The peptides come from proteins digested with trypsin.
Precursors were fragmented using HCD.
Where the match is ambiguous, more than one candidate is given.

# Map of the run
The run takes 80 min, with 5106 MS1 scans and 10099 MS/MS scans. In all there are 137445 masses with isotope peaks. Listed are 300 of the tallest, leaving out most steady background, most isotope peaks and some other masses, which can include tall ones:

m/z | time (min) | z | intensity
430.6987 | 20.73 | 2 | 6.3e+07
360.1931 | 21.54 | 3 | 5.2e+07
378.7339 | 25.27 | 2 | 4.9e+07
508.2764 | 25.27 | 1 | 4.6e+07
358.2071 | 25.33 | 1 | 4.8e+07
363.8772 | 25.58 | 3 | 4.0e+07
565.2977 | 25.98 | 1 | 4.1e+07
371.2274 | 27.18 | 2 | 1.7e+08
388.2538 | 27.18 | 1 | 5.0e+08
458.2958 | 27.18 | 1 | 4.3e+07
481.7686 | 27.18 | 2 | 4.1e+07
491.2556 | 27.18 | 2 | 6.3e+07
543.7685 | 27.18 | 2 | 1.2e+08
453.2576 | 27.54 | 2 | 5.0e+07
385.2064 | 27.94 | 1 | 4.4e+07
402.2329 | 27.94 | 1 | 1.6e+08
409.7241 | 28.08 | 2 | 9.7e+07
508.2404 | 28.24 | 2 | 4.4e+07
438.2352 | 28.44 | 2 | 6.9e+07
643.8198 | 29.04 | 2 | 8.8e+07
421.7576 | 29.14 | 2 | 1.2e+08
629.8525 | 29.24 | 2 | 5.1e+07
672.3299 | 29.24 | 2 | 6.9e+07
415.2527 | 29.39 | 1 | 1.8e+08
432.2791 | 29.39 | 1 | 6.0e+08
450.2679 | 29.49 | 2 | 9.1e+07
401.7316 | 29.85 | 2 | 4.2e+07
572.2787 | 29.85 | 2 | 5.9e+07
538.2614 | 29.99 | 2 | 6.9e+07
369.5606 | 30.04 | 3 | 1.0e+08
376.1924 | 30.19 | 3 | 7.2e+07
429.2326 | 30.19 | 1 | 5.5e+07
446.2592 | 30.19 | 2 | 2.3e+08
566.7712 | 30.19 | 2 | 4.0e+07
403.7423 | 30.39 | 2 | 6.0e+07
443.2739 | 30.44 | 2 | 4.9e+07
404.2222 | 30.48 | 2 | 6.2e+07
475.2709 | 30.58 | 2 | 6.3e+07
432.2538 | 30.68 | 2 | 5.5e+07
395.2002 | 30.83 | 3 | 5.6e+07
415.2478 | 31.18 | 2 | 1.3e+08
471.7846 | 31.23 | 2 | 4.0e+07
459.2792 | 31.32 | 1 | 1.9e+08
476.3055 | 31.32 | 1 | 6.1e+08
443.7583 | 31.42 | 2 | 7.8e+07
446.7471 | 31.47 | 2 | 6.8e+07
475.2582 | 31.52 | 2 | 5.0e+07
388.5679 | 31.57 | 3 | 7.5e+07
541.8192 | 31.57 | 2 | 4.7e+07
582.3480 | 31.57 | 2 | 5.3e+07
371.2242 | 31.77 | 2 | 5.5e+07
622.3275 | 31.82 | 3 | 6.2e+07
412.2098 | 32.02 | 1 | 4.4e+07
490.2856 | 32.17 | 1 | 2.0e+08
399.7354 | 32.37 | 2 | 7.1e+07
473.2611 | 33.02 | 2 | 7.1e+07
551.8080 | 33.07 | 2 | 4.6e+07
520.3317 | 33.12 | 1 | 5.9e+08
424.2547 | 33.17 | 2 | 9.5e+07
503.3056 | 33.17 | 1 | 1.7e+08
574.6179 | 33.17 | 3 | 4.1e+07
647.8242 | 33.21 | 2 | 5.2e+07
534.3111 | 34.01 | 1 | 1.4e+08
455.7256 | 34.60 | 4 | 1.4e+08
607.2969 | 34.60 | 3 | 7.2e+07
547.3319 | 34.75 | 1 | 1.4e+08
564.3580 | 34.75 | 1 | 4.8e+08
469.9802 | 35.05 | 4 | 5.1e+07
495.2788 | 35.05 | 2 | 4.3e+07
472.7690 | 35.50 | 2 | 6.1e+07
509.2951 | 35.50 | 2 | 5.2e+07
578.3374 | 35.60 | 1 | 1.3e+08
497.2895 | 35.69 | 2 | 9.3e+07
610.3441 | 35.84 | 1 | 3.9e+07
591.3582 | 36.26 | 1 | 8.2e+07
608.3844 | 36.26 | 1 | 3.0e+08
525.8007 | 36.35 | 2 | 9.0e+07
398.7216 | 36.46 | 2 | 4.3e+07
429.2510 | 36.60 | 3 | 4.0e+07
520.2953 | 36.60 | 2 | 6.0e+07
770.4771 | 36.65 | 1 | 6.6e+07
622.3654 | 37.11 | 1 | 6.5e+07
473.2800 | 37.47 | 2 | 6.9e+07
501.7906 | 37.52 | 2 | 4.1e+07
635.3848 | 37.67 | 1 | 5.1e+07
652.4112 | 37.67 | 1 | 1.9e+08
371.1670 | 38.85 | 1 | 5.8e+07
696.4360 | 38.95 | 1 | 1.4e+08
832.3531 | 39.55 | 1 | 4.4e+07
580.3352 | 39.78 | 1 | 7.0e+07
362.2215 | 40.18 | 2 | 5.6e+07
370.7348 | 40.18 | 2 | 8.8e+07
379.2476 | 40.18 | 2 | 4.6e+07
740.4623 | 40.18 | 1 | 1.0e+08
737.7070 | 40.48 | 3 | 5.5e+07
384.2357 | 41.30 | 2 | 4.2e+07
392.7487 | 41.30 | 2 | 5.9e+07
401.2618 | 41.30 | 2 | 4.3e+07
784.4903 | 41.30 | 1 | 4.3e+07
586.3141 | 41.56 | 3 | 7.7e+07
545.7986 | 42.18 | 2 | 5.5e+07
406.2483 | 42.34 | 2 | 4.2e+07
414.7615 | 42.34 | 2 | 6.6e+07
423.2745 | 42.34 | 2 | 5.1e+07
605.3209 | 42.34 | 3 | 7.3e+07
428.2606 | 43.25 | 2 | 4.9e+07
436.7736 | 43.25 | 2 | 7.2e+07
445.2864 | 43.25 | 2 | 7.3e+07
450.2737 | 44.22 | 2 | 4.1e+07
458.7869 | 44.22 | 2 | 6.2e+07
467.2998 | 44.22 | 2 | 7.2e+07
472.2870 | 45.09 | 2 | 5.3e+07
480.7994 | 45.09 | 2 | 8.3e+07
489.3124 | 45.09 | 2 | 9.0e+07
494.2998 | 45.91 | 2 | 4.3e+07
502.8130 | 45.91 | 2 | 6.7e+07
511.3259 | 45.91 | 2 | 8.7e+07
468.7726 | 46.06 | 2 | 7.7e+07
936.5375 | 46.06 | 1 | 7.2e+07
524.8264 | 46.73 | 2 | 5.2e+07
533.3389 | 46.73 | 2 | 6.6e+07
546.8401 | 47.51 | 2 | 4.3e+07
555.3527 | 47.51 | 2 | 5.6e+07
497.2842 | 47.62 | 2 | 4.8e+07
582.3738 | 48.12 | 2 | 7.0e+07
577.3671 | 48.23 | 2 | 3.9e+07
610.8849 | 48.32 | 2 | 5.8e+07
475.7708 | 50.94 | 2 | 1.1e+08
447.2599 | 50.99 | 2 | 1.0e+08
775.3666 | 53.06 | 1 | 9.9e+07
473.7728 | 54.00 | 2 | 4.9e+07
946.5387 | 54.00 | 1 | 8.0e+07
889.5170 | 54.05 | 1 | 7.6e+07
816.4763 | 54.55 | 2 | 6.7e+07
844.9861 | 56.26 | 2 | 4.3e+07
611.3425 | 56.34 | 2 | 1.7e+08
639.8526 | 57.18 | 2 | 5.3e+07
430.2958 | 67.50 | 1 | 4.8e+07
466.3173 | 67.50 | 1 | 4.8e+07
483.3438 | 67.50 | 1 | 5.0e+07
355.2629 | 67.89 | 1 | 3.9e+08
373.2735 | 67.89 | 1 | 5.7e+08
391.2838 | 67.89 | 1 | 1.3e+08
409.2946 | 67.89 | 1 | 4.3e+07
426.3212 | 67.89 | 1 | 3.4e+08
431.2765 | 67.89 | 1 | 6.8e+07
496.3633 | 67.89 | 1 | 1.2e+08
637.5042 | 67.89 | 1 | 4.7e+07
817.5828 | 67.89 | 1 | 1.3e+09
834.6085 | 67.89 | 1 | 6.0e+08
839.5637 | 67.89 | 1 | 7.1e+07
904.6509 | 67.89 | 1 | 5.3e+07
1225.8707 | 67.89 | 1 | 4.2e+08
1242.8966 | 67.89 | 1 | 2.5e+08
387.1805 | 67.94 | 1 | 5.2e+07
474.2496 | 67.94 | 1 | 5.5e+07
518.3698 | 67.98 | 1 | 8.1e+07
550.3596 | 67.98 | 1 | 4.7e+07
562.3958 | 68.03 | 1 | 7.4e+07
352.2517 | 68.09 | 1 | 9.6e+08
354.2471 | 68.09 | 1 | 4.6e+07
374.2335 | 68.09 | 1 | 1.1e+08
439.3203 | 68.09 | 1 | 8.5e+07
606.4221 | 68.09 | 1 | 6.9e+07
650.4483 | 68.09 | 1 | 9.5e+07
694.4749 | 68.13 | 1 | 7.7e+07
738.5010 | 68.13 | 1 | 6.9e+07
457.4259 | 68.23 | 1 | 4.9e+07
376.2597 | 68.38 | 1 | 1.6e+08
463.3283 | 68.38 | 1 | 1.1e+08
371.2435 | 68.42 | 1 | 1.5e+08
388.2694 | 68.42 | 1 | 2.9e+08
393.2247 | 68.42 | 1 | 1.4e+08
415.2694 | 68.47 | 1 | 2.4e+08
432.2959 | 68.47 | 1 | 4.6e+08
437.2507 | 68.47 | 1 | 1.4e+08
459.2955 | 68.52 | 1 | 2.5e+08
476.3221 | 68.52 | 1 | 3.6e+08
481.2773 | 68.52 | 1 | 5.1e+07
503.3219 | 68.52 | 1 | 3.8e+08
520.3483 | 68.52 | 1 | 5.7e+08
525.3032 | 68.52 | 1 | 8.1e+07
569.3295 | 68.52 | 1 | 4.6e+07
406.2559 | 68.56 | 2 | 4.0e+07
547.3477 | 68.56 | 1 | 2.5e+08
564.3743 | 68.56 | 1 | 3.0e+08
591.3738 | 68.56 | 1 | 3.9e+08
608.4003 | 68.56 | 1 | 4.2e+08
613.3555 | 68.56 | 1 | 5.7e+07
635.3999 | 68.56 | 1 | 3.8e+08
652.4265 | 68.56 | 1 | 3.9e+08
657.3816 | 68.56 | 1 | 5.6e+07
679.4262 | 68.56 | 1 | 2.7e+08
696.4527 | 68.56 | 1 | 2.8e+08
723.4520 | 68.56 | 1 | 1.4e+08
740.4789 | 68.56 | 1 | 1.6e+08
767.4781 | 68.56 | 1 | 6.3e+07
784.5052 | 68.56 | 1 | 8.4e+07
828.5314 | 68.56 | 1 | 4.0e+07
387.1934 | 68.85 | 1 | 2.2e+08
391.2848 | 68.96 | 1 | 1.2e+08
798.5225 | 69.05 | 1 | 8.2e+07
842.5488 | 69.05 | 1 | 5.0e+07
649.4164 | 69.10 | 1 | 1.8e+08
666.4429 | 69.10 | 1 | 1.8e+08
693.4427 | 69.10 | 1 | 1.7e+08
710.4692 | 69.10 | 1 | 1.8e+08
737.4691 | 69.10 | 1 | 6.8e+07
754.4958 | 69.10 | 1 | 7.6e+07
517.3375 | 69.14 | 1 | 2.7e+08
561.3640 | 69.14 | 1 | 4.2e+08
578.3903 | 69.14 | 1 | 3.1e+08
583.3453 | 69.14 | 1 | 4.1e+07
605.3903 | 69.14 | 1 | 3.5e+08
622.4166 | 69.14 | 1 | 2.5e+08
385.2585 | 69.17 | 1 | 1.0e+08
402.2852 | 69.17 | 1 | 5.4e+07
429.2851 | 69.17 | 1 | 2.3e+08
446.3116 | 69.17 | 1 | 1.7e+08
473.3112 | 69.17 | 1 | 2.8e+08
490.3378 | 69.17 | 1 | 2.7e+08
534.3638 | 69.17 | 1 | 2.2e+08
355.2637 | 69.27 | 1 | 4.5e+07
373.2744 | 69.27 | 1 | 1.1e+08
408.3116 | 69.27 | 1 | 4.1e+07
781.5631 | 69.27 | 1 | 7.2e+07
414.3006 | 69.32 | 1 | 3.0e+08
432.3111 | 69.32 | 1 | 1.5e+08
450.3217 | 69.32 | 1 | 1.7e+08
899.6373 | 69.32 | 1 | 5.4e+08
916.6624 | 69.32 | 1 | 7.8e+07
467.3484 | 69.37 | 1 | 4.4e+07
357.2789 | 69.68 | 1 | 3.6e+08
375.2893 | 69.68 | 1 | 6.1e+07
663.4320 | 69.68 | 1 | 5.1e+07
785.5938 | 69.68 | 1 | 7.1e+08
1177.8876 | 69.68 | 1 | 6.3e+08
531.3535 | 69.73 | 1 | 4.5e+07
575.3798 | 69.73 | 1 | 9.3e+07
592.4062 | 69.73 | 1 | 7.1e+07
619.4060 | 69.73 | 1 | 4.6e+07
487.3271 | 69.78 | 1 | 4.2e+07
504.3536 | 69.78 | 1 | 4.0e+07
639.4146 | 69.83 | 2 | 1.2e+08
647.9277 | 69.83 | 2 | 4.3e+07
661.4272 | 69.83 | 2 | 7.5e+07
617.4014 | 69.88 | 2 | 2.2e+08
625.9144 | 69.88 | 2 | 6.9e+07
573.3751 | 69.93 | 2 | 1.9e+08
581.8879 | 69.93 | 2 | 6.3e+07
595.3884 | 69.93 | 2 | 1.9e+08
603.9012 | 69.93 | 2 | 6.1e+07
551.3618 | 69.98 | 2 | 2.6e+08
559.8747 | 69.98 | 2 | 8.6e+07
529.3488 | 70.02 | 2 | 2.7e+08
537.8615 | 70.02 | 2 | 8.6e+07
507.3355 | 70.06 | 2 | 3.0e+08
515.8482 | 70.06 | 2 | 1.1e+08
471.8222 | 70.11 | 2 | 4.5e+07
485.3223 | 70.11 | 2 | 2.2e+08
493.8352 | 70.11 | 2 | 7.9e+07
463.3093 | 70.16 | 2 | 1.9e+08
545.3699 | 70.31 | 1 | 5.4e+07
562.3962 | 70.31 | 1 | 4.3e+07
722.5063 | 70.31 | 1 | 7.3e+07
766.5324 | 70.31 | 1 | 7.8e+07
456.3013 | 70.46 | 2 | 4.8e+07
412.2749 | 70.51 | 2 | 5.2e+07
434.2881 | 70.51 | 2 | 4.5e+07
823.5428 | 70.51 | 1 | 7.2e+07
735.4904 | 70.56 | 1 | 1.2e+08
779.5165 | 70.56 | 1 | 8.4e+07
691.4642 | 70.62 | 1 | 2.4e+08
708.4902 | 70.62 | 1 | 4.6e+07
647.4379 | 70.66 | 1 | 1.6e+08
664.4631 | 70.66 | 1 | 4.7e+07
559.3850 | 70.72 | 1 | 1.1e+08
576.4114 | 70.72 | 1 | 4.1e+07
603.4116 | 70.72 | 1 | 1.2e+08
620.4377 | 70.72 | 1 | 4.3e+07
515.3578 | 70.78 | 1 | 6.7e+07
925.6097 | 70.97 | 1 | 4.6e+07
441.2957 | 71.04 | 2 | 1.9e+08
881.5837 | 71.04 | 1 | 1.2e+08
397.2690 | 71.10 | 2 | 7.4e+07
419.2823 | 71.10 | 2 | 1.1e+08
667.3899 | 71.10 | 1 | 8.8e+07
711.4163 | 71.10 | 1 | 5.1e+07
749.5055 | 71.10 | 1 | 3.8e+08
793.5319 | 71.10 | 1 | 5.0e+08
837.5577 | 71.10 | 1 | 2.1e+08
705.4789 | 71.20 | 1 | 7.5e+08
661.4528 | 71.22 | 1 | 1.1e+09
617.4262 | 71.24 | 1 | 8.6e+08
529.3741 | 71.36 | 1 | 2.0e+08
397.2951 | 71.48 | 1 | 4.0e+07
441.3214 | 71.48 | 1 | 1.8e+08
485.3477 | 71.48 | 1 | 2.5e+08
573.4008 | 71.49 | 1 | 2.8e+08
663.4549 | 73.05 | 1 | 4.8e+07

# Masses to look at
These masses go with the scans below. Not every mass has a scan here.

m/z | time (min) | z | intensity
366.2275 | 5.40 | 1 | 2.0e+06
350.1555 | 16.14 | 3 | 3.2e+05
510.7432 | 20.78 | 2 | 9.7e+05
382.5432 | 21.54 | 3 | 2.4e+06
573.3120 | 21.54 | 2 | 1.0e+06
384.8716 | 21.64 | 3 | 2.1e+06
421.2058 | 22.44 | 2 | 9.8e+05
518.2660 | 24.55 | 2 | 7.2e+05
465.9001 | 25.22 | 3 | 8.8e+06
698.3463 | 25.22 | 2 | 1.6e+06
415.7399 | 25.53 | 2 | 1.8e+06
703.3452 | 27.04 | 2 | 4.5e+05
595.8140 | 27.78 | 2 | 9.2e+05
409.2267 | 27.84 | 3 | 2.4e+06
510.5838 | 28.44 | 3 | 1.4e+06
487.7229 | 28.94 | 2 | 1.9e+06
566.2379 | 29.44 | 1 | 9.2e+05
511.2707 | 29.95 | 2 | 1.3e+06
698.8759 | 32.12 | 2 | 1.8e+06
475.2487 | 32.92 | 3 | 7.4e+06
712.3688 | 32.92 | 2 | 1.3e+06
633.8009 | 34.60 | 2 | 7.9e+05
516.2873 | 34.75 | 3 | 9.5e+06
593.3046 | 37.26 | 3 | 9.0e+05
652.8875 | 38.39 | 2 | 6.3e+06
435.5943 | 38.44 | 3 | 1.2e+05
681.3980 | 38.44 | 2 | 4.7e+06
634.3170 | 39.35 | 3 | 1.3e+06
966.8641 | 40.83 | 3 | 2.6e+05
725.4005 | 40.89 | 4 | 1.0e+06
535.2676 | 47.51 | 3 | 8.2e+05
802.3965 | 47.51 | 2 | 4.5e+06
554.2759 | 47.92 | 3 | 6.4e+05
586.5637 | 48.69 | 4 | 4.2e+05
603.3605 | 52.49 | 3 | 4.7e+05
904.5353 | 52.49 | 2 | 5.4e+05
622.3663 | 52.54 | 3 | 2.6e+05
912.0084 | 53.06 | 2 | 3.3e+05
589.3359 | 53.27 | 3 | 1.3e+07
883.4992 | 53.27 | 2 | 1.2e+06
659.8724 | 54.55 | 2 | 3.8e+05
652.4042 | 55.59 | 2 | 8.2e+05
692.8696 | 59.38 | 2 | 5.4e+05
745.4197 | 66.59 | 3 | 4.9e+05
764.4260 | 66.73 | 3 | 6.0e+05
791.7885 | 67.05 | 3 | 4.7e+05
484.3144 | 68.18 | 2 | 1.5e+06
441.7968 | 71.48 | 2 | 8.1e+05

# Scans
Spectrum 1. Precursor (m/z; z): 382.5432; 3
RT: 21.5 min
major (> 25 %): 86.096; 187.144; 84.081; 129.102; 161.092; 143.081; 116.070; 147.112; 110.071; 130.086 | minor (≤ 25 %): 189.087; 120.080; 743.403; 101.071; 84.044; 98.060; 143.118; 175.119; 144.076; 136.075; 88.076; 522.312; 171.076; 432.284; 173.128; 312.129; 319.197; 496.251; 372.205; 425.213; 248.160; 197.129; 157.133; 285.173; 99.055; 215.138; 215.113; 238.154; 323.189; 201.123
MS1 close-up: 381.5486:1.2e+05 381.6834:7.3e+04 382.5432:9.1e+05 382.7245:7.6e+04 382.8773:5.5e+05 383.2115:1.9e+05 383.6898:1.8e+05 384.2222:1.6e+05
Interpreted peaks: 147.112 [y1], 248.160 [y2], 319.197 [y3], 432.284 [y4], 285.173 [y5++], 743.403 [y7], 372.205 [y7++], 189.087 [b2], 129.102 [y1-H2O], 130.086 [y1-NH3], 116.070 [y2-NH3++], 171.076 [b2-H2O], 161.092 [a2], 173.128 [int. IS-CO], 187.144 [int. TI-CO], 197.129 [int. TI-H2O], 201.123 [int. IS], 215.138 [int. TI], 312.129 [int. SSH], 425.213 [int. ISSH], 84.081 [immonium K-NH3], 86.096 [immonium L/I], 110.071 [immonium H]
Best candidate: TSTISSHLATK (prob. 99%)

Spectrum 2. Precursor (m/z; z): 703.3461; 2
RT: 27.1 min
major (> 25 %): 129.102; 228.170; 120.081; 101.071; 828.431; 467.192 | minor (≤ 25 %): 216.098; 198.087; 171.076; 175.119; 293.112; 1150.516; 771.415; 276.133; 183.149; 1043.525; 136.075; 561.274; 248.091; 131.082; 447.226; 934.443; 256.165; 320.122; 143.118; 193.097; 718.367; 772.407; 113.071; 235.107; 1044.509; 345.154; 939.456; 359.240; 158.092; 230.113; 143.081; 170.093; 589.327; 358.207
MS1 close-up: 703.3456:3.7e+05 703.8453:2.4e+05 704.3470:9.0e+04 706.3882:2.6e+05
Interpreted peaks: 175.119 [y1], 447.226 [y4], 561.274 [y5], 771.415 [y7], 828.431 [y8], 1043.525 [y10], 216.098 [b2], 158.092 [y1-NH3], 939.456 [y9-NH3], 198.087 [b2-H2O], 345.154 [b3-H2O], 101.071 [a1], 120.081 [immonium F]
Best candidate: (cam)-ASFSQGPINSANR (prob. 70%)

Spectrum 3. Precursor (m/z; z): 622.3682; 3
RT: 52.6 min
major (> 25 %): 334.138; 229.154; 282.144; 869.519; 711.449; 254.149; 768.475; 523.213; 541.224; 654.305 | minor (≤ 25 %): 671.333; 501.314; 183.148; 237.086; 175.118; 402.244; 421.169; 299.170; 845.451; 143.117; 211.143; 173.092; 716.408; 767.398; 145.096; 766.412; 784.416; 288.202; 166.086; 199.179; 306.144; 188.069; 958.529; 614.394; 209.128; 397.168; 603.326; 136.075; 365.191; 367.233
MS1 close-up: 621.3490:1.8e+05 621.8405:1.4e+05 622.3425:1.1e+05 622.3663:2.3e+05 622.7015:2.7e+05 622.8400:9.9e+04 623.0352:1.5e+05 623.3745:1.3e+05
Interpreted peaks: 175.118 [y1], 402.244 [y3], 501.314 [y4], 614.394 [y5], 711.449 [y6], 768.475 [y7], 869.519 [y8], 299.170 [b2], 671.333 [b6], 784.416 [b7], 282.144 [b2-NH3], 397.168 [b3-NH3], 541.224 [b5-NH3], 654.305 [b6-NH3], 766.412 [b7-H2O], 183.148 [int. PL-CO], 211.143 [int. PL], 367.233 [int. GPLV]
Best candidate: (cam)-QLDSGLLLVTGPLVINR (prob. 30%)

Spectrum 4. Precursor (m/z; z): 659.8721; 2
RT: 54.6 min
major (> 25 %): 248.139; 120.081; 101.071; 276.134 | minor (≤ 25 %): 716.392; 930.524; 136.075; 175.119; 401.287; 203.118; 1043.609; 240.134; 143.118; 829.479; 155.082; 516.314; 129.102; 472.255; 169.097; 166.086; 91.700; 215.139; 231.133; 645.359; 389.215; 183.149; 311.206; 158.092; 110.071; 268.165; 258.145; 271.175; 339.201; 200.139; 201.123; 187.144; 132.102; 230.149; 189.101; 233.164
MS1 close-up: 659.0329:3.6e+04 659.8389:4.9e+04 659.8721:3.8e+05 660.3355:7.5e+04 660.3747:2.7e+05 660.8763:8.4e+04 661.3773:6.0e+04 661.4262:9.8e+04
Interpreted peaks: 175.119 [y1], 401.287 [y3], 516.314 [y4], 645.359 [y5], 716.392 [y6], 829.479 [y7], 930.524 [y8], 1043.609 [y9], 276.134 [b2], 389.215 [b3], 158.092 [y1-NH3], 271.175 [y2-NH3], 472.255 [b4-H2O], 101.071 [a1], 248.139 [a2], 187.144 [int. LT-CO], 215.139 [int. LT], 120.081 [immonium F]
Best candidate: (cam)-AFLTLAEDILR (prob. 70%)

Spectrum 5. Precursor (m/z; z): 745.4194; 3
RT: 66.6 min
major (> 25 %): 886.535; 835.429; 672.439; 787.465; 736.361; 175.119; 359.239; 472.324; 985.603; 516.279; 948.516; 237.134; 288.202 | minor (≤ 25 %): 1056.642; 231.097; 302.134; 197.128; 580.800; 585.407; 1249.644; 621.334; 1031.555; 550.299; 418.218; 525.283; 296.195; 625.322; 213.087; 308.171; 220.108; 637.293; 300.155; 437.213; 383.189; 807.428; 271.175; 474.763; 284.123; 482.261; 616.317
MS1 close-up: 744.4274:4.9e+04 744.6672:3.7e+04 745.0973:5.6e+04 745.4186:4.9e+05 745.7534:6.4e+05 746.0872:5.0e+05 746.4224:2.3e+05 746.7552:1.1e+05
Interpreted peaks: 175.119 [y1], 288.202 [y2], 359.239 [y3], 472.324 [y4], 585.407 [y5], 672.439 [y6], 787.465 [y7], 886.535 [y8], 985.603 [y9], 1056.642 [y10], 237.134 [b2], 308.171 [b3], 437.213 [b4], 550.299 [b5], 621.334 [b6], 736.361 [b7], 835.429 [b8], 418.218 [b8++], 948.516 [b9], 474.763 [b9++], 525.283 [b10++], 1249.644 [b12], 625.322 [b12++], 271.175 [y2-NH3], 1031.555 [b10-H2O], 516.279 [b10-H2O++], 580.800 [b11-H2O++], 616.317 [b12-H2O++], 807.428 [a8], 213.087 [int. TE-H2O], 231.097 [int. TE], 284.123 [int. TEA-H2O], 300.155 [int. LAD], 302.134 [int. TEA]
Best candidate: VHAELADVLTEAVVDSILAIR (prob. 99%)

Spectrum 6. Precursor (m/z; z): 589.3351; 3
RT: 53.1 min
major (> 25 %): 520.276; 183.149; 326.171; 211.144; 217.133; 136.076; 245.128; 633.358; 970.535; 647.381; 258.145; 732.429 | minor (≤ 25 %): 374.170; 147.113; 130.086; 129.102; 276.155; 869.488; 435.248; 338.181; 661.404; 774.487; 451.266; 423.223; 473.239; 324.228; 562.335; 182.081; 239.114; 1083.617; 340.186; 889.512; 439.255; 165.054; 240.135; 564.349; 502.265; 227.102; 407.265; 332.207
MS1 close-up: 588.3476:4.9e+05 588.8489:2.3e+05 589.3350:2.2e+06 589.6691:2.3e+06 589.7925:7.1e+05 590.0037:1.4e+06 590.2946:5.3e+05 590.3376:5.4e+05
Interpreted peaks: 147.113 [y1], 276.155 [y2], 423.223 [y3], 520.276 [y4], 633.358 [y5], 732.429 [y6], 869.488 [y7], 435.248 [y7++], 970.535 [y8], 1083.617 [y9], 647.381 [y11++], 245.128 [b2], 473.239 [b4], 129.102 [y1-H2O], 130.086 [y1-NH3], 258.145 [y2-H2O], 502.265 [y4-H2O], 217.133 [a2], 183.149 [int. PL-CO], 211.144 [int. PL], 239.114 [int. TH], 324.228 [int. PLI], 326.171 [int. PLD], 338.181 [int. THV], 374.170 [int. PFE], 439.255 [int. LDPL], 451.266 [int. ITHV], 562.335 [int. PLITH], 661.404 [int. PLITHV]
Best candidate: FPLDPLITHVLPFEK (prob. 99%)

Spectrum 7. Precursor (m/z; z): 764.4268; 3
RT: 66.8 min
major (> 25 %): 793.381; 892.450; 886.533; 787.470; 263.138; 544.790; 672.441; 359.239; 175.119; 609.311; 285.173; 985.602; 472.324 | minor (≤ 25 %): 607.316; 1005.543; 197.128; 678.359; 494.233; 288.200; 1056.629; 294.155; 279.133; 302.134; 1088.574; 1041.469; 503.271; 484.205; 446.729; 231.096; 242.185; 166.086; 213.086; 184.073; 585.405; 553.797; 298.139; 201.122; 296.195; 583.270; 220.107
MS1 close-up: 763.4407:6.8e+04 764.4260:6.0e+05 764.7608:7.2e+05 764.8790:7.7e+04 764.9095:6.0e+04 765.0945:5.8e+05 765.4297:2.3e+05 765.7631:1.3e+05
Interpreted peaks: 175.119 [y1], 288.200 [y2], 359.239 [y3], 472.324 [y4], 585.405 [y5], 672.441 [y6], 787.470 [y7], 886.533 [y8], 985.602 [y9], 1056.629 [y10], 294.155 [b2], 494.233 [b4], 607.316 [b5], 678.359 [b6], 793.381 [b7], 892.450 [b8], 446.729 [b8++], 1005.543 [b9], 503.271 [b9++], 553.797 [b10++], 1088.574 [b10-H2O], 544.790 [b10-H2O++], 609.311 [b11-H2O++], 201.122 [int. SI], 213.086 [int. TE-H2O], 231.096 [int. TE], 302.134 [int. TEA]
Best candidate: (cam)-VHAELADVLTEAVVDSILAIR (prob. 40%) / VH(cam)AELADVLTEAVVDSILAIR (prob. 30%)
Localization is not certain.

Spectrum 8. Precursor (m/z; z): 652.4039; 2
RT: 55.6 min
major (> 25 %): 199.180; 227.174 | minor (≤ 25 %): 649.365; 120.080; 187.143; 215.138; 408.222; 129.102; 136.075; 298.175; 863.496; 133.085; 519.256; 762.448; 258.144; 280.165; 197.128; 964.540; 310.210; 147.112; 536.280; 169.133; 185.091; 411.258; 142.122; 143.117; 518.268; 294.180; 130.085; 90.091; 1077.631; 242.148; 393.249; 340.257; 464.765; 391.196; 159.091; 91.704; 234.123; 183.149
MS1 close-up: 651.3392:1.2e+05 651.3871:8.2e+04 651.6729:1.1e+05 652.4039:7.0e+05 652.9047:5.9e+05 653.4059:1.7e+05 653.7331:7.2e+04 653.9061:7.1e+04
Interpreted peaks: 147.112 [y1], 294.180 [y2], 408.222 [y3], 536.280 [y4], 649.365 [y5], 762.448 [y6], 863.496 [y7], 964.540 [y8], 1077.631 [y9], 227.174 [b2], 340.257 [b3], 129.102 [y1-H2O], 130.085 [y1-NH3], 391.196 [y3-NH3], 518.268 [y4-H2O], 519.256 [y4-NH3], 199.180 [a2], 187.143 [int. LT-CO], 197.128 [int. LT-H2O], 215.138 [int. LT], 242.148 [int. LQ], 120.080 [immonium F]
Best candidate: LILTTILQNFK (prob. 99%)

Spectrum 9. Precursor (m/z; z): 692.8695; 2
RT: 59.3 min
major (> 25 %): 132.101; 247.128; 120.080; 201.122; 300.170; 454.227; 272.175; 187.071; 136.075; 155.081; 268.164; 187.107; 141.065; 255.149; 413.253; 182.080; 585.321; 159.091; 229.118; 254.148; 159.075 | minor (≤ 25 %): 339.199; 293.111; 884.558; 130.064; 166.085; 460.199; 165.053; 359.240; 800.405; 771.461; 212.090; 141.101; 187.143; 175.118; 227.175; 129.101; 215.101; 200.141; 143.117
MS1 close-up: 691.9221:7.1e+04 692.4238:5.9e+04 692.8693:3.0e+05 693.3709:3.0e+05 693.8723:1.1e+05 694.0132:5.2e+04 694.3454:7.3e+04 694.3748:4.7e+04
Interpreted peaks: 132.101 [y1], 247.128 [y2], 585.321 [y6], 300.170 [b2], 413.253 [b3], 800.405 [b6], 229.118 [y2-H2O], 272.175 [a2], 268.164 [int. PGL], 339.199 [int. PGLA], 454.227 [int. PGLAD], 159.091 [immonium W]
Best candidate: WLLLC(cam)NPGLADL (prob. 80%)

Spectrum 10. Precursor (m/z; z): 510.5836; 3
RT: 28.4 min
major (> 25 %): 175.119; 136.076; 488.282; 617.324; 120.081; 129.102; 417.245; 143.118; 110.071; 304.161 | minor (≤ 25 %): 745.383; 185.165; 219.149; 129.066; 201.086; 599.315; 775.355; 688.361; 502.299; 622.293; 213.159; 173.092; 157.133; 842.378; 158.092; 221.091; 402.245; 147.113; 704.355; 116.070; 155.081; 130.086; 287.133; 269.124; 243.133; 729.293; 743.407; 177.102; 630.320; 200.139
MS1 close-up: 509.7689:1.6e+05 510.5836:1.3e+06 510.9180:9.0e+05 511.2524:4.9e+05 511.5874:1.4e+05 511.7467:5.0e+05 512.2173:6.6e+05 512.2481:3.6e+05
Interpreted peaks: 175.119 [y1], 304.161 [y2], 417.245 [y3], 488.282 [y4], 617.324 [y5], 688.361 [y6], 745.383 [y7], 622.293 [b7], 842.378 [b9], 158.092 [y1-NH3], 287.133 [y2-NH3], 599.315 [y5-H2O], 129.102 [a2], 129.066 [int. GA], 173.092 [int. AE-CO], 201.086 [int. AE], 221.091 [int. YG], 243.133 [int. LE], 110.071 [immonium H], 136.076 [immonium Y]
Best candidate: VGGHAAEYGAEALER (prob. 80%) / IGGHGAEYGAEALER (prob. 10%)
The fragments do not clearly separate these candidates.

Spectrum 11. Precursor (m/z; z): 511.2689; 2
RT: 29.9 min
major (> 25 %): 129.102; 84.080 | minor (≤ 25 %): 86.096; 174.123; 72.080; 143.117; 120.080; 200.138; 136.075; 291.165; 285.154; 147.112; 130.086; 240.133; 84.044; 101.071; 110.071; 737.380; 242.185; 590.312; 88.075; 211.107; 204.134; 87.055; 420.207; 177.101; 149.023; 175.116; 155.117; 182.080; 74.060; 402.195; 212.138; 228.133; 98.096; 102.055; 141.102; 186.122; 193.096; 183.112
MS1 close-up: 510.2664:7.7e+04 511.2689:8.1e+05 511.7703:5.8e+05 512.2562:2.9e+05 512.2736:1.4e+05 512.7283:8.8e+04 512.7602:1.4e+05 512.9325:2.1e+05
Interpreted peaks: 147.112 [y1], 204.134 [y2], 291.165 [y3], 420.207 [y4], 590.312 [y6], 737.380 [y7], 285.154 [b2], 130.086 [y1-NH3], 186.122 [y2-H2O], 402.195 [y4-H2O], 129.102 [a1], 72.080 [immonium V], 84.044 [immonium E-H2O], 84.080 [immonium K-NH3], 86.096 [immonium L/I], 101.071 [immonium Q], 102.055 [immonium E], 120.080 [immonium F]
Best candidate: (cam)-VQFGIESGK (prob. 75%)

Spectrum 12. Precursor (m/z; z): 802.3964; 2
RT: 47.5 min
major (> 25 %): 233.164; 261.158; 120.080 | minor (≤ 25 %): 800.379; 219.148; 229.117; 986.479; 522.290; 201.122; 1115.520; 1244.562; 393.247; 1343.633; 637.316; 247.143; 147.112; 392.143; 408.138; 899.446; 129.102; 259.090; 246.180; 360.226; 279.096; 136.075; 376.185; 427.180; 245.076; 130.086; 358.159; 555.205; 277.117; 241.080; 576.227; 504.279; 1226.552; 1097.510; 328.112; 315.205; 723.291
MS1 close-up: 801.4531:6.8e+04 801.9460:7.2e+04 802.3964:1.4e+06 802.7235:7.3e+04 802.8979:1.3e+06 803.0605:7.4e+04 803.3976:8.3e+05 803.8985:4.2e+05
Interpreted peaks: 147.112 [y1], 246.180 [y2], 393.247 [y3], 522.290 [y4], 637.316 [y5], 800.379 [y6], 899.446 [y7], 986.479 [y8], 1115.520 [y9], 1244.562 [y10], 1343.633 [y11], 261.158 [b2], 360.226 [b3], 129.102 [y1-H2O], 130.086 [y1-NH3], 504.279 [y4-H2O], 1097.510 [y9-H2O], 1226.552 [y10-H2O], 233.164 [a2], 201.122 [int. VE-CO], 219.148 [int. FV-CO], 229.117 [int. VE], 241.080 [int. EE-H2O], 245.076 [int. DE], 247.143 [int. FV], 259.090 [int. EE], 277.117 [int. EF], 279.096 [int. YD], 358.159 [int. VEE], 376.185 [int. FVE], 392.143 [int. DEF], 408.138 [int. YDE], 555.205 [int. YDEF], 120.080 [immonium F], 136.075 [immonium Y]
Best candidate: IFVEESVYDEFVK (prob. 99%)

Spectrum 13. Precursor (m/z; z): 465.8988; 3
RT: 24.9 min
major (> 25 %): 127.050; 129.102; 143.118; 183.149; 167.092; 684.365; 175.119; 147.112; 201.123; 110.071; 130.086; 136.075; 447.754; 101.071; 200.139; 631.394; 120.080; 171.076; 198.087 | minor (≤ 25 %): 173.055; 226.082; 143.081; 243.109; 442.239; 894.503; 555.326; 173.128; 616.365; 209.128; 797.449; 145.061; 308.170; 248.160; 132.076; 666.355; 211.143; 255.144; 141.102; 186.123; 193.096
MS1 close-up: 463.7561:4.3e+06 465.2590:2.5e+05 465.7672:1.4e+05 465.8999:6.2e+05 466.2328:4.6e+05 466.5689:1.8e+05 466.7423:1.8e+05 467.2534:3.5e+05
Interpreted peaks: 147.112 [y1], 248.160 [y2], 442.239 [y3], 555.326 [y4], 684.365 [y5], 797.449 [y6], 894.503 [y7], 447.754 [y7++], 173.055 [b2], 129.102 [y1-H2O], 130.086 [y1-NH3], 666.355 [y5-H2O], 145.061 [a2], 101.071 [immonium Q], 110.071 [immonium H]
Best candidate: GDNQSPIELH(cam)TK (prob. 90%)

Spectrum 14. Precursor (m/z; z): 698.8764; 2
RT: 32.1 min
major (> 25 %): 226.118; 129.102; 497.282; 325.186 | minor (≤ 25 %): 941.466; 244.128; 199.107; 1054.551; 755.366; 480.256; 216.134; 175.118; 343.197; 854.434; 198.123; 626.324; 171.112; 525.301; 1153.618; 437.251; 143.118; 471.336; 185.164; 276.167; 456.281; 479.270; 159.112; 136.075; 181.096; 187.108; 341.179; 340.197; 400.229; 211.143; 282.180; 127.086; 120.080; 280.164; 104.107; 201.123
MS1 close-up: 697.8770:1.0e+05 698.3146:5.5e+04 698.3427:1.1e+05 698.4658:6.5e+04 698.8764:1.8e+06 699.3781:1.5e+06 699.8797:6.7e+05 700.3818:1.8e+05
Interpreted peaks: 175.118 [y1], 400.229 [y3], 497.282 [y4], 626.324 [y5], 755.366 [y6], 854.434 [y7], 941.466 [y8], 1054.551 [y9], 1153.618 [y10], 244.128 [b2], 343.197 [b3], 456.281 [b4], 479.270 [y4-H2O], 480.256 [y4-NH3], 226.118 [b2-H2O], 325.186 [b3-H2O], 525.301 [b5-H2O], 129.102 [a1], 216.134 [a2], 159.112 [int. SV-CO], 187.108 [int. SV], 201.123 [int. IS]
Best candidate: (cam)-VSVISVEEPPQR (prob. 70%)

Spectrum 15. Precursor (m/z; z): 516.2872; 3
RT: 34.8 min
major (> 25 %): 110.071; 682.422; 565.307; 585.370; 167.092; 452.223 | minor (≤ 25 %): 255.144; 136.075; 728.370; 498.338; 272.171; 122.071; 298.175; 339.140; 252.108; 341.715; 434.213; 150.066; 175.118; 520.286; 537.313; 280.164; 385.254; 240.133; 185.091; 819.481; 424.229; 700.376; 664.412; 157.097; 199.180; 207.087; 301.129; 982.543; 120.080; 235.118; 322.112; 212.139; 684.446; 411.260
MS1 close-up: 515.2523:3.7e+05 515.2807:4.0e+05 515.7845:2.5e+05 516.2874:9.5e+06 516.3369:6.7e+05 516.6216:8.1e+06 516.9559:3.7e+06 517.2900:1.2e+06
Interpreted peaks: 175.118 [y1], 272.171 [y2], 385.254 [y3], 498.338 [y4], 585.370 [y5], 682.422 [y6], 341.715 [y6++], 819.481 [y7], 982.543 [y8], 252.108 [b2], 339.140 [b3], 452.223 [b4], 565.307 [b5], 728.370 [b6], 255.144 [y2-NH3], 664.412 [y6-H2O], 434.213 [b4-H2O], 167.092 [a1], 424.229 [a4], 537.313 [a5], 700.376 [a6], 157.097 [int. PS-CO], 185.091 [int. PS], 235.118 [int. HP], 280.164 [int. PSL-H2O], 298.175 [int. PSL], 301.129 [int. YH], 411.260 [int. PSLL], 110.071 [immonium H], 136.075 [immonium Y]
Best candidate: (cam)-HGSIIYHPSLLPR (prob. 50%) / (cam)-HGSIIYHPSILPR (prob. 15%) / H(cam)GSIIYHPSLLPR (prob. 5%)

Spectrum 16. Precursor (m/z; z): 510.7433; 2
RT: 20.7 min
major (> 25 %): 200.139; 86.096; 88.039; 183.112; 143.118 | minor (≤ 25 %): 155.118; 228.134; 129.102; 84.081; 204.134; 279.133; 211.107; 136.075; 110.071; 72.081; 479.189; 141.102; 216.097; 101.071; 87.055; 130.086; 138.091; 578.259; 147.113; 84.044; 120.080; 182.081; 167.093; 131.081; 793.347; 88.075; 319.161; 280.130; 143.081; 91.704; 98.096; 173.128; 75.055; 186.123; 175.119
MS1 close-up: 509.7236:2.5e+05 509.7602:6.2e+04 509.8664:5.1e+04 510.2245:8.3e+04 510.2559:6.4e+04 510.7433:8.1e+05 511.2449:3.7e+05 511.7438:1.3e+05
Interpreted peaks: 147.113 [y1], 204.134 [y2], 319.161 [y3], 479.189 [y4], 578.259 [y5], 793.347 [y7], 228.134 [b2], 129.102 [y1-H2O], 130.086 [y1-NH3], 186.123 [y2-H2O], 211.107 [b2-NH3], 87.055 [a1], 200.139 [a2], 216.097 [int. SQ], 72.081 [immonium V], 84.044 [immonium Q-NH3], 84.081 [immonium K-NH3], 86.096 [immonium L/I], 88.039 [immonium D], 101.071 [immonium Q]
Best candidate: NLSQVC(cam)DGK (prob. 99%)

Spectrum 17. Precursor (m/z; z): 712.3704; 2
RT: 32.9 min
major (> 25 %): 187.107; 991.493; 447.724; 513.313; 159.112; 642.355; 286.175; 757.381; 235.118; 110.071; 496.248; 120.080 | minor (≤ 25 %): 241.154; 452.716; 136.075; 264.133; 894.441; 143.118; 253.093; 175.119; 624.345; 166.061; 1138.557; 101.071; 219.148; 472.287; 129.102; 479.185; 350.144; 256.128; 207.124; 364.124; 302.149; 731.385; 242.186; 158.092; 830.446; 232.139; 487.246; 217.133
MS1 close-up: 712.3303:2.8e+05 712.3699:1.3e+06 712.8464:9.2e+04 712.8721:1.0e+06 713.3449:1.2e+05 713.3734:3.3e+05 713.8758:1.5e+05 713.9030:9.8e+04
Interpreted peaks: 175.119 [y1], 232.139 [y2], 513.313 [y5], 642.355 [y6], 757.381 [y7], 894.441 [y8], 447.724 [y8++], 991.493 [y9], 496.248 [y9++], 1138.557 [y10], 187.107 [b2], 286.175 [b3], 158.092 [y1-NH3], 624.345 [y6-H2O], 487.246 [y9-H2O++], 159.112 [a2], 207.124 [int. PH-CO], 235.118 [int. PH], 253.093 [int. HD], 350.144 [int. PHD], 479.185 [int. PHDE], 110.071 [immonium H], 120.080 [immonium F]
Best candidate: SVVFPHDEPLAGR (prob. 99%)

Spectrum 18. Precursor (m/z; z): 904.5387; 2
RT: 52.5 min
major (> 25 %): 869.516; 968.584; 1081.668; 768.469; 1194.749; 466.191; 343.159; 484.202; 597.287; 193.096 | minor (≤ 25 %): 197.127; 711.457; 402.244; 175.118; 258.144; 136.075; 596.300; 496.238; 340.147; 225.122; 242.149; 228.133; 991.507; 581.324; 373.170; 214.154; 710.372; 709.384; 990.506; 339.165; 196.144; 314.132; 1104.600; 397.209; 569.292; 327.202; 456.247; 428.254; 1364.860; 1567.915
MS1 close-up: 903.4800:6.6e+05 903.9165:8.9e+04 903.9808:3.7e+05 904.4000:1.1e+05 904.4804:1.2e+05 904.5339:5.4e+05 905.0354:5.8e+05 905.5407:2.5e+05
Interpreted peaks: 175.118 [y1], 402.244 [y3], 768.469 [y7], 869.516 [y8], 968.584 [y9], 1081.668 [y10], 1194.749 [y11], 1364.860 [y13], 242.149 [b2], 225.122 [b2-NH3], 339.165 [b3-H2O], 340.147 [b3-NH3], 484.202 [b5-NH3], 596.300 [b6-H2O], 597.287 [b6-NH3], 709.384 [b7-H2O], 710.372 [b7-NH3], 214.154 [a2], 228.133 [int. IN], 258.144 [int. SGL], 327.202 [int. VIN], 373.170 [int. LDSG]
Best candidate: QLDSGLLLVTGPLVINR (prob. 99%)

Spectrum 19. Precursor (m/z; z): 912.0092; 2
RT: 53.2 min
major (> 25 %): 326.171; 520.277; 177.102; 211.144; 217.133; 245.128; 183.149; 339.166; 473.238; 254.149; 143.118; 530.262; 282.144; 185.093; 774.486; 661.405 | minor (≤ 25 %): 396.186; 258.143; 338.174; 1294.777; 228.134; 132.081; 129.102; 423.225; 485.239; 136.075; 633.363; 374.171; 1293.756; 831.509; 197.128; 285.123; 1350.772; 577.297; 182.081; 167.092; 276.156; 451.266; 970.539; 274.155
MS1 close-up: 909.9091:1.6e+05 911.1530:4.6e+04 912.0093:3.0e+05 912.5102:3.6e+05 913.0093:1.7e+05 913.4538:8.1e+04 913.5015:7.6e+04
Interpreted peaks: 276.156 [y2], 423.225 [y3], 520.277 [y4], 633.363 [y5], 970.539 [y8], 1293.756 [y11], 245.128 [b2], 530.262 [b4], 129.102 [y1-H2O], 258.143 [y2-H2O], 217.133 [a2], 374.171 [int. PFE], 451.266 [int. ITHV], 661.405 [int. PLITHV]
Best candidate: FPLD(cam)PLITHVLPFEK (prob. 35%) / (cam)-FPLDPLITHVLPFEK (prob. 30%)
Localization is not certain.

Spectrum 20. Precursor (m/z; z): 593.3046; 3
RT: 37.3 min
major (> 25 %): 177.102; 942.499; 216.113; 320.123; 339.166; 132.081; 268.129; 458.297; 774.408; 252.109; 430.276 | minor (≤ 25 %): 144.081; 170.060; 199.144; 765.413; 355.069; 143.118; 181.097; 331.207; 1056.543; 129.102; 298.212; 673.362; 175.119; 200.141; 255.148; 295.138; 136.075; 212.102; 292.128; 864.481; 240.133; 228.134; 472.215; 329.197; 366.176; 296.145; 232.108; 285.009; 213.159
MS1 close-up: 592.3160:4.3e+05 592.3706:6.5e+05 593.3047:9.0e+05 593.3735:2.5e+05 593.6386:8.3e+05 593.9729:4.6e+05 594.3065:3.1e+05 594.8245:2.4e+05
Interpreted peaks: 175.119 [y1], 331.207 [y3], 430.276 [y4], 673.362 [y6], 774.408 [y7], 942.499 [y9], 1056.543 [y10], 472.215 [b3], 216.113 [a1], 329.197 [a2], 366.176 [int. DIH]
Best candidate: (cam)-WIDIHNPATNEVVGR (prob. 65%)

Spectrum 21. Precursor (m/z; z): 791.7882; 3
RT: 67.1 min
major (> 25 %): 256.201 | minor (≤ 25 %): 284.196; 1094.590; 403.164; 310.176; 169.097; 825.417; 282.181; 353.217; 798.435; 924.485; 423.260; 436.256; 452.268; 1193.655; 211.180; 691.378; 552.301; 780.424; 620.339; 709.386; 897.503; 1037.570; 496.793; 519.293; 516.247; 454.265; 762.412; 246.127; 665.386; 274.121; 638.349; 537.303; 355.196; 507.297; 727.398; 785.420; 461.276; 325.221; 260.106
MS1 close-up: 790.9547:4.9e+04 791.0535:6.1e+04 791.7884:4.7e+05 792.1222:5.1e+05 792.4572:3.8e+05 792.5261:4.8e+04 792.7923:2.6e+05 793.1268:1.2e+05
Interpreted peaks: 310.176 [y2], 423.260 [y3], 552.301 [y4], 665.386 [y5], 825.417 [y6], 924.485 [y7], 1037.570 [y8], 519.293 [y8++], 1094.590 [y9], 1193.655 [y10], 284.196 [b2], 638.349 [y11-NH3++], 709.386 [y13-NH3++], 256.201 [a2], 169.097 [int. PA], 246.127 [int. C(cam)L-CO], 260.106 [int. VC(cam)], 274.121 [int. C(cam)L], 282.181 [int. IPA], 353.217 [int. PAIA], 403.164 [int. C(cam)LE], 454.265 [int. PAIAT], 516.247 [int. C(cam)LEL]
Best candidate: (cam)-IIPAIATTTAAVVGLVC(cam)LELYK (prob. 40%)

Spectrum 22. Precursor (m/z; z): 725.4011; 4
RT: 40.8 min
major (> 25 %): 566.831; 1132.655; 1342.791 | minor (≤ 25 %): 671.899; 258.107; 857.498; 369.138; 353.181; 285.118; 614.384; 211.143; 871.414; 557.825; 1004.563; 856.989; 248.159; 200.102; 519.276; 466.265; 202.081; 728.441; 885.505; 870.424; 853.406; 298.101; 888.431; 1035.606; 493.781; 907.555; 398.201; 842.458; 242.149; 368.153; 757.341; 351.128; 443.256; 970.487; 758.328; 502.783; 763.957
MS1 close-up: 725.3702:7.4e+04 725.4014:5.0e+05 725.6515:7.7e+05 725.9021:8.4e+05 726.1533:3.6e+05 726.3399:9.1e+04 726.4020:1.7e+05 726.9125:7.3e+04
Interpreted peaks: 248.159 [y2], 614.384 [y6], 1035.606 [y10], 1132.655 [y11], 566.831 [y11++], 1342.791 [y13], 671.899 [y13++], 728.441 [y14++], 763.957 [y15++], 856.989 [y17++], 202.081 [b2], 888.431 [b9], 557.825 [y11-H2O++], 285.118 [b3-H2O], 398.201 [b4-H2O], 757.341 [b8-H2O], 758.328 [b8-NH3], 870.424 [b9-H2O], 871.414 [b9-NH3], 970.487 [b10-NH3], 200.102 [int. AQ], 211.143 [int. LP], 258.107 [int. GEA], 519.276 [int. PGAHR]
Best candidate: NSTLNTSGLVAQGEALPIPGAHRPGLVTK (prob. 90%)

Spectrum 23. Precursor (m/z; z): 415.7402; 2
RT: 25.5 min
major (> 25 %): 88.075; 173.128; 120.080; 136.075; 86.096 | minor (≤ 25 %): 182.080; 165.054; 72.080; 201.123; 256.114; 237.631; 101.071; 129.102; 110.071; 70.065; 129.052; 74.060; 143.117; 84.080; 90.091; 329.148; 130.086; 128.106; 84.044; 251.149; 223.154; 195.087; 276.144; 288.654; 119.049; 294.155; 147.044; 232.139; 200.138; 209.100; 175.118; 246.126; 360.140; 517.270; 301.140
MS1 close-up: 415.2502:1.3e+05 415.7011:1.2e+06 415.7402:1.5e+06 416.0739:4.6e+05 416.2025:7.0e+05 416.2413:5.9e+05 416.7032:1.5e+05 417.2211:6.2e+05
Interpreted peaks: 175.118 [y1], 232.139 [y2], 517.270 [y5], 201.123 [b2], 74.060 [a1], 173.128 [a2], 72.080 [immonium V], 84.044 [immonium E-H2O], 86.096 [immonium L/I]
Best candidate: TVLGVEGR (prob. 35%)

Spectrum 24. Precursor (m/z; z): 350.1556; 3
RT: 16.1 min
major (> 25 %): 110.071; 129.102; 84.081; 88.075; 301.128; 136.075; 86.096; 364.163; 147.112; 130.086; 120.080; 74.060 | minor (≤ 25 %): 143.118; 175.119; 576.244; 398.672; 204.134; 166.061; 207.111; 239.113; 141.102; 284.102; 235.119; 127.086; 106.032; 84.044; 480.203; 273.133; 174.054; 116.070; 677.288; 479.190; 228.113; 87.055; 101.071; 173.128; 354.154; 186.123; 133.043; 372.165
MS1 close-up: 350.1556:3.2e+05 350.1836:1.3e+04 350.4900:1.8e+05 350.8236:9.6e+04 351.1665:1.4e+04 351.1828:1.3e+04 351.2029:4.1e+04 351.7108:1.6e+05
Interpreted peaks: 147.112 [y1], 74.060 [y1++], 204.134 [y2], 364.163 [y3], 479.190 [y4], 576.244 [y5], 677.288 [y6], 372.165 [b3], 129.102 [y1-H2O], 130.086 [y1-NH3], 186.123 [y2-H2O], 398.672 [y7-H2O++], 480.203 [y8-H2O++], 354.154 [b3-H2O], 207.111 [a2], 84.081 [immonium K-NH3], 110.071 [immonium H], 133.043 [immonium C(cam)], 136.075 [immonium Y]
Best candidate: AYHTPDC(cam)GK (prob. 99%)

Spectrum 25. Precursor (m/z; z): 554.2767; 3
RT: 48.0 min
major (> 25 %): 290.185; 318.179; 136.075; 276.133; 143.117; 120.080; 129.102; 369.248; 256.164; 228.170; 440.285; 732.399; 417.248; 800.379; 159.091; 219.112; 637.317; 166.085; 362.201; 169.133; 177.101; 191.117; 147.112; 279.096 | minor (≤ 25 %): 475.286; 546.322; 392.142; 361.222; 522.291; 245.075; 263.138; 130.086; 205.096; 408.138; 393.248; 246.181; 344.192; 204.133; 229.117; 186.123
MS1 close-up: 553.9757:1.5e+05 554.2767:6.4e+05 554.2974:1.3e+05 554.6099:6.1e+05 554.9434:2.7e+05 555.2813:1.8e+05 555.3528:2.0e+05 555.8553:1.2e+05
Relative to scan 12, this peptide measures about 57.03 Da heavier. The peaks in common include scan 12's y1, y2, y3, y4, y5 and y6. Moved by the same mass: scan 12's b2 to 318.179, b3 to 417.248.
Interpreted peaks: 147.112 [y1], 246.181 [y2], 393.248 [y3], 522.291 [y4], 637.317 [y5], 800.379 [y6], 318.179 [b2], 417.248 [b3], 129.102 [y1-H2O], 130.086 [y1-NH3], 228.170 [y2-H2O], 143.117 [a1], 290.185 [a2], 229.117 [int. VE], 245.075 [int. DE], 263.138 [int. VY], 279.096 [int. YD], 392.142 [int. DEF], 408.138 [int. YDE], 120.080 [immonium F], 136.075 [immonium Y]
Best candidate: (cam)-IFVEESVYDEFVK (prob. 75%)

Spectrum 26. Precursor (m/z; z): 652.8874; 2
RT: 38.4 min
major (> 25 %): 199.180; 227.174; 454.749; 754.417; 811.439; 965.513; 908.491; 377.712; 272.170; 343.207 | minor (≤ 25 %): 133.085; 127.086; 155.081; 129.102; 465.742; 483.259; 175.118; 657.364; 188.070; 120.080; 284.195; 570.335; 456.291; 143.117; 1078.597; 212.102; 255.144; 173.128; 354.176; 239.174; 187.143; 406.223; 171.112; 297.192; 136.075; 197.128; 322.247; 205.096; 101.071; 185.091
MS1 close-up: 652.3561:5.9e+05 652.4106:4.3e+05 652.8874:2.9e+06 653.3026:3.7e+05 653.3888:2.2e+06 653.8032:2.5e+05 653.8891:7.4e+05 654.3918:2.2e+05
Interpreted peaks: 175.118 [y1], 272.170 [y2], 343.207 [y3], 456.291 [y4], 570.335 [y5], 657.364 [y6], 754.417 [y7], 377.712 [y7++], 811.439 [y8], 406.223 [y8++], 908.491 [y9], 454.749 [y9++], 965.513 [y10], 483.259 [y10++], 1078.597 [y11], 227.174 [b2], 255.144 [y2-NH3], 322.247 [b3-H2O], 199.180 [a2], 127.086 [int. GP-CO], 143.117 [int. LG-CO], 155.081 [int. GP], 171.112 [int. LG], 185.091 [int. PS], 212.102 [int. GPG], 284.195 [int. LLG]
Best candidate: LLLGPGPSNLAPR (prob. 99%)

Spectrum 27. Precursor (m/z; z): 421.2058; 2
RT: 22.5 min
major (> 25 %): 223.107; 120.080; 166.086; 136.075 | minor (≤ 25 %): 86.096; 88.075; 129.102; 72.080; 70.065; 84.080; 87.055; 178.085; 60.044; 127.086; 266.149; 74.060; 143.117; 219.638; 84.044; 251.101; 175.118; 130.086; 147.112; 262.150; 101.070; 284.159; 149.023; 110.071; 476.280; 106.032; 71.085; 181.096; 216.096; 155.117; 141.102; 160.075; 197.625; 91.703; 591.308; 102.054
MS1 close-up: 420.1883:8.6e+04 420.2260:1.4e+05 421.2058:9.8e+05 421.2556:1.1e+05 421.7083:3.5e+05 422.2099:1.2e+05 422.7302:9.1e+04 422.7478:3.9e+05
Interpreted peaks: 175.118 [y1], 262.150 [y2], 476.280 [y4], 591.308 [y5], 251.101 [b2], 60.044 [a1], 223.107 [a2], 74.060 [immonium T], 86.096 [immonium L/I], 136.075 [immonium Y]
Best candidate: SYDTLSR (prob. 40%)

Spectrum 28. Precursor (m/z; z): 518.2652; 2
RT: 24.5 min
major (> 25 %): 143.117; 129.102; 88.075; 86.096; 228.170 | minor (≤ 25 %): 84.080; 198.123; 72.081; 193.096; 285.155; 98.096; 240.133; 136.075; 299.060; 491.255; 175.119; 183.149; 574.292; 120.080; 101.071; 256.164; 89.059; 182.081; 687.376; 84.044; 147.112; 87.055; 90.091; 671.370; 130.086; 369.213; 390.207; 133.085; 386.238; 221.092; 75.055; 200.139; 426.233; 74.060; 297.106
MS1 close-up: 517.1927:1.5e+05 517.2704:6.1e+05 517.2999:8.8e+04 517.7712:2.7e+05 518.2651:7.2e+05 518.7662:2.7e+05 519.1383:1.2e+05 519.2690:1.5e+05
Interpreted peaks: 175.119 [y1], 390.207 [y4], 491.255 [y5], 285.155 [b2], 574.292 [y6-CH4SO], 687.376 [y7-CH4SO], 143.117 [a1], 74.060 [immonium T], 86.096 [immonium L/I], 87.055 [immonium N]
Best candidate: (cam)-LNIM(ox)TAGSR (prob. 50%)

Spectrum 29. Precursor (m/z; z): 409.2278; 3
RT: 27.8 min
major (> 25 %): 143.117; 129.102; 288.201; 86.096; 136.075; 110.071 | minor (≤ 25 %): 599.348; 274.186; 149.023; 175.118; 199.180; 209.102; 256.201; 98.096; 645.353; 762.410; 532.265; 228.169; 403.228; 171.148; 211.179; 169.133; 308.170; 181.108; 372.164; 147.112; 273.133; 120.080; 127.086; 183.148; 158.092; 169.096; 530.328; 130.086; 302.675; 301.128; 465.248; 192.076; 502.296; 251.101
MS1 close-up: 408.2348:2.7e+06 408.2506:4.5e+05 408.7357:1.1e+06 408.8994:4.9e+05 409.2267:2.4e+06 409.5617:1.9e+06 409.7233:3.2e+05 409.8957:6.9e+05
Interpreted peaks: 175.118 [y1], 274.186 [y2], 403.228 [y3], 502.296 [y4], 599.348 [y5], 762.410 [y6], 158.092 [y1-NH3], 129.102 [a1], 228.169 [a2], 308.170 [int. VAH], 372.164 [int. AHY], 110.071 [immonium H], 136.075 [immonium Y]
Best candidate: (cam)-VVAHYPVEVR (prob. 45%) / VVAH(cam)YPVEVR (prob. 25%)
Localization is not certain.

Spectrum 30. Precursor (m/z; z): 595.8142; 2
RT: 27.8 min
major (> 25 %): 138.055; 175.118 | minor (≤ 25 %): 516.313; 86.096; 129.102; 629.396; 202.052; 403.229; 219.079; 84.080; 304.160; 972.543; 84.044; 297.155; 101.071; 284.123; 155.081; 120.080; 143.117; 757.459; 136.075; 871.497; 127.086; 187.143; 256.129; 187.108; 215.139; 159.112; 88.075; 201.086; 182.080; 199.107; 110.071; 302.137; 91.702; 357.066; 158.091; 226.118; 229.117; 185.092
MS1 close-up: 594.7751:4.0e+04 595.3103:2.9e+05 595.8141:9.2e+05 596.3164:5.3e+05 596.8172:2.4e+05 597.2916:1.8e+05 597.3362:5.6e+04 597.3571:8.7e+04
Interpreted peaks: 175.118 [y1], 304.160 [y2], 403.229 [y3], 516.313 [y4], 629.396 [y5], 757.459 [y6], 871.497 [y7], 972.543 [y8], 219.079 [b2], 158.091 [y1-NH3], 155.081 [b2-CH4SO], 256.129 [b3-CH4SO], 84.044 [immonium E-H2O], 86.096 [immonium L/I], 101.071 [immonium Q]
Best candidate: AM(ox)TNQILVER (prob. 99%)

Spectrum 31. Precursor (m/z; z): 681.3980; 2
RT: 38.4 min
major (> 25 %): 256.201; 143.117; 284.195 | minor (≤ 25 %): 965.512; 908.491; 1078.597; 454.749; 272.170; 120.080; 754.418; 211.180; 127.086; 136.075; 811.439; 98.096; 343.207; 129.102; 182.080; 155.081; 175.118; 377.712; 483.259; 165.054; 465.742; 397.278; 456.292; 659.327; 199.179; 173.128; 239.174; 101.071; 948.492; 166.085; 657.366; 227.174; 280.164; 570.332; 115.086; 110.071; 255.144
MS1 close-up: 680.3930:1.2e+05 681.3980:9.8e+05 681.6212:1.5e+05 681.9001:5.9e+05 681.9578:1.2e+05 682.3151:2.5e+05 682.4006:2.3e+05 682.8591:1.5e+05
Against scan 26, the neutral mass is about 57.02 Da heavier. The peaks in common include that scan's y7, y7++, y8, y9, y9++, y10, y10++ and y11. Moved by the same mass: scan 26's b2 to 284.195.
Interpreted peaks: 175.118 [y1], 272.170 [y2], 343.207 [y3], 456.292 [y4], 570.332 [y5], 657.366 [y6], 754.418 [y7], 377.712 [y7++], 811.439 [y8], 908.491 [y9], 454.749 [y9++], 965.512 [y10], 483.259 [y10++], 1078.597 [y11], 284.195 [b2], 397.278 [b3], 255.144 [y2-NH3], 948.492 [y10-NH3], 143.117 [a1], 256.201 [a2], 127.086 [int. GP-CO], 155.081 [int. GP], 199.179 [int. LL-CO], 227.174 [int. LL]
Best candidate: (cam)-LLLGPGPSNLAPR (prob. 70%)

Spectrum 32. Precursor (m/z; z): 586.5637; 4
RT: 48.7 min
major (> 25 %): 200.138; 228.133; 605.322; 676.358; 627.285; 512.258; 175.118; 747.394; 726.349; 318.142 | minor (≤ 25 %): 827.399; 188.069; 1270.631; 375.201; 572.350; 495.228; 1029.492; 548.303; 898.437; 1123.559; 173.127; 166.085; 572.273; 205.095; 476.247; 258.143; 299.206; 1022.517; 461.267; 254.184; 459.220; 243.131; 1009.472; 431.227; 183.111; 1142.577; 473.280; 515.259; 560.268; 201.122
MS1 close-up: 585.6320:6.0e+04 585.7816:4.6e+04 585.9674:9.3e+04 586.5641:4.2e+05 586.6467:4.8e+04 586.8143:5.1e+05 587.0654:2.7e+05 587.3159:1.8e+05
Interpreted peaks: 461.267 [y4], 548.303 [y5], 605.322 [y6], 676.358 [y7], 747.394 [y8], 228.133 [b2], 375.201 [b3], 476.247 [b4], 572.273 [b11++], 515.259 [b5-H2O], 200.138 [a2]
Best candidate: (cam)-VAFTGSTEVGHLIQVAAGSSNLK (prob. 40%)

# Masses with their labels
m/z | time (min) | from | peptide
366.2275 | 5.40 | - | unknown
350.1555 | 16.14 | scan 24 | AYHTPDC(cam)GK
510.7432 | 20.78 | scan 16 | NLSQVC(cam)DGK
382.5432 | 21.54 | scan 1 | TSTISSHLATK
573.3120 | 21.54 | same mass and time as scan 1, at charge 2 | TSTISSHLATK
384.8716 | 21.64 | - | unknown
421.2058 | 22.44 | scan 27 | SYDTLSR (only a guess)
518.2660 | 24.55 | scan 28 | (cam)-LNIM(ox)TAGSR (uncertain)
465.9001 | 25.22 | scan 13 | GDNQSPIELH(cam)TK
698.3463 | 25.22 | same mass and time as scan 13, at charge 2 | GDNQSPIELH(cam)TK
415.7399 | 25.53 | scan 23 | TVLGVEGR (only a guess)
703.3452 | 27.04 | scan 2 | (cam)-ASFSQGPINSANR (uncertain)
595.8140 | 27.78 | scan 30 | AM(ox)TNQILVER
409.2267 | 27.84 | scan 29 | (cam)-VVAHYPVEVR (only a guess)
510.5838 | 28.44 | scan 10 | VGGHAAEYGAEALER (uncertain)
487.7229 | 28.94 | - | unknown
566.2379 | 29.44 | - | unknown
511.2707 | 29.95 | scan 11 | (cam)-VQFGIESGK (uncertain)
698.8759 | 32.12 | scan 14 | (cam)-VSVISVEEPPQR (uncertain)
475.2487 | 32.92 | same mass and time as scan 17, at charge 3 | SVVFPHDEPLAGR
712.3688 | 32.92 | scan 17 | SVVFPHDEPLAGR
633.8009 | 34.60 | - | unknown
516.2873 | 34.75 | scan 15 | (cam)-HGSIIYHPSLLPR (uncertain)
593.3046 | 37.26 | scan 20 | (cam)-WIDIHNPATNEVVGR (uncertain)
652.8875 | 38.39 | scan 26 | LLLGPGPSNLAPR
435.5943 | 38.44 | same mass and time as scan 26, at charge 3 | LLLGPGPSNLAPR
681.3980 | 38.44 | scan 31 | (cam)-LLLGPGPSNLAPR (uncertain)
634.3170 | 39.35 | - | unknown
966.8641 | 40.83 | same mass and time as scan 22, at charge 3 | NSTLNTSGLVAQGEALPIPGAHRPGLVTK
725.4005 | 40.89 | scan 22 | NSTLNTSGLVAQGEALPIPGAHRPGLVTK
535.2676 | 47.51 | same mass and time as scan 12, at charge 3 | IFVEESVYDEFVK
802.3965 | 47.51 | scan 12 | IFVEESVYDEFVK
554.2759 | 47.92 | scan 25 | (cam)-IFVEESVYDEFVK (uncertain)
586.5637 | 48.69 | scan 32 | (cam)-VAFTGSTEVGHLIQVAAGSSNLK (only a guess)
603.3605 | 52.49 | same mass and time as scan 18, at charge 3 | QLDSGLLLVTGPLVINR
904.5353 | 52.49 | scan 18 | QLDSGLLLVTGPLVINR
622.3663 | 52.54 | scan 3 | (cam)-QLDSGLLLVTGPLVINR (only a guess)
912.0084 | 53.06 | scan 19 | FPLD(cam)PLITHVLPFEK (only a guess)
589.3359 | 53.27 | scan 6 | FPLDPLITHVLPFEK
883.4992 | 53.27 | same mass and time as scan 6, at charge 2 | FPLDPLITHVLPFEK
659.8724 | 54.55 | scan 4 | (cam)-AFLTLAEDILR (uncertain)
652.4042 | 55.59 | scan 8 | LILTTILQNFK
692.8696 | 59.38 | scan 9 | WLLLC(cam)NPGLADL (uncertain)
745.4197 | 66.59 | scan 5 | VHAELADVLTEAVVDSILAIR
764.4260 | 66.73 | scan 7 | (cam)-VHAELADVLTEAVVDSILAIR (only a guess)
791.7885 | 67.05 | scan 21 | (cam)-IIPAIATTTAAVVGLVC(cam)LELYK (only a guess)
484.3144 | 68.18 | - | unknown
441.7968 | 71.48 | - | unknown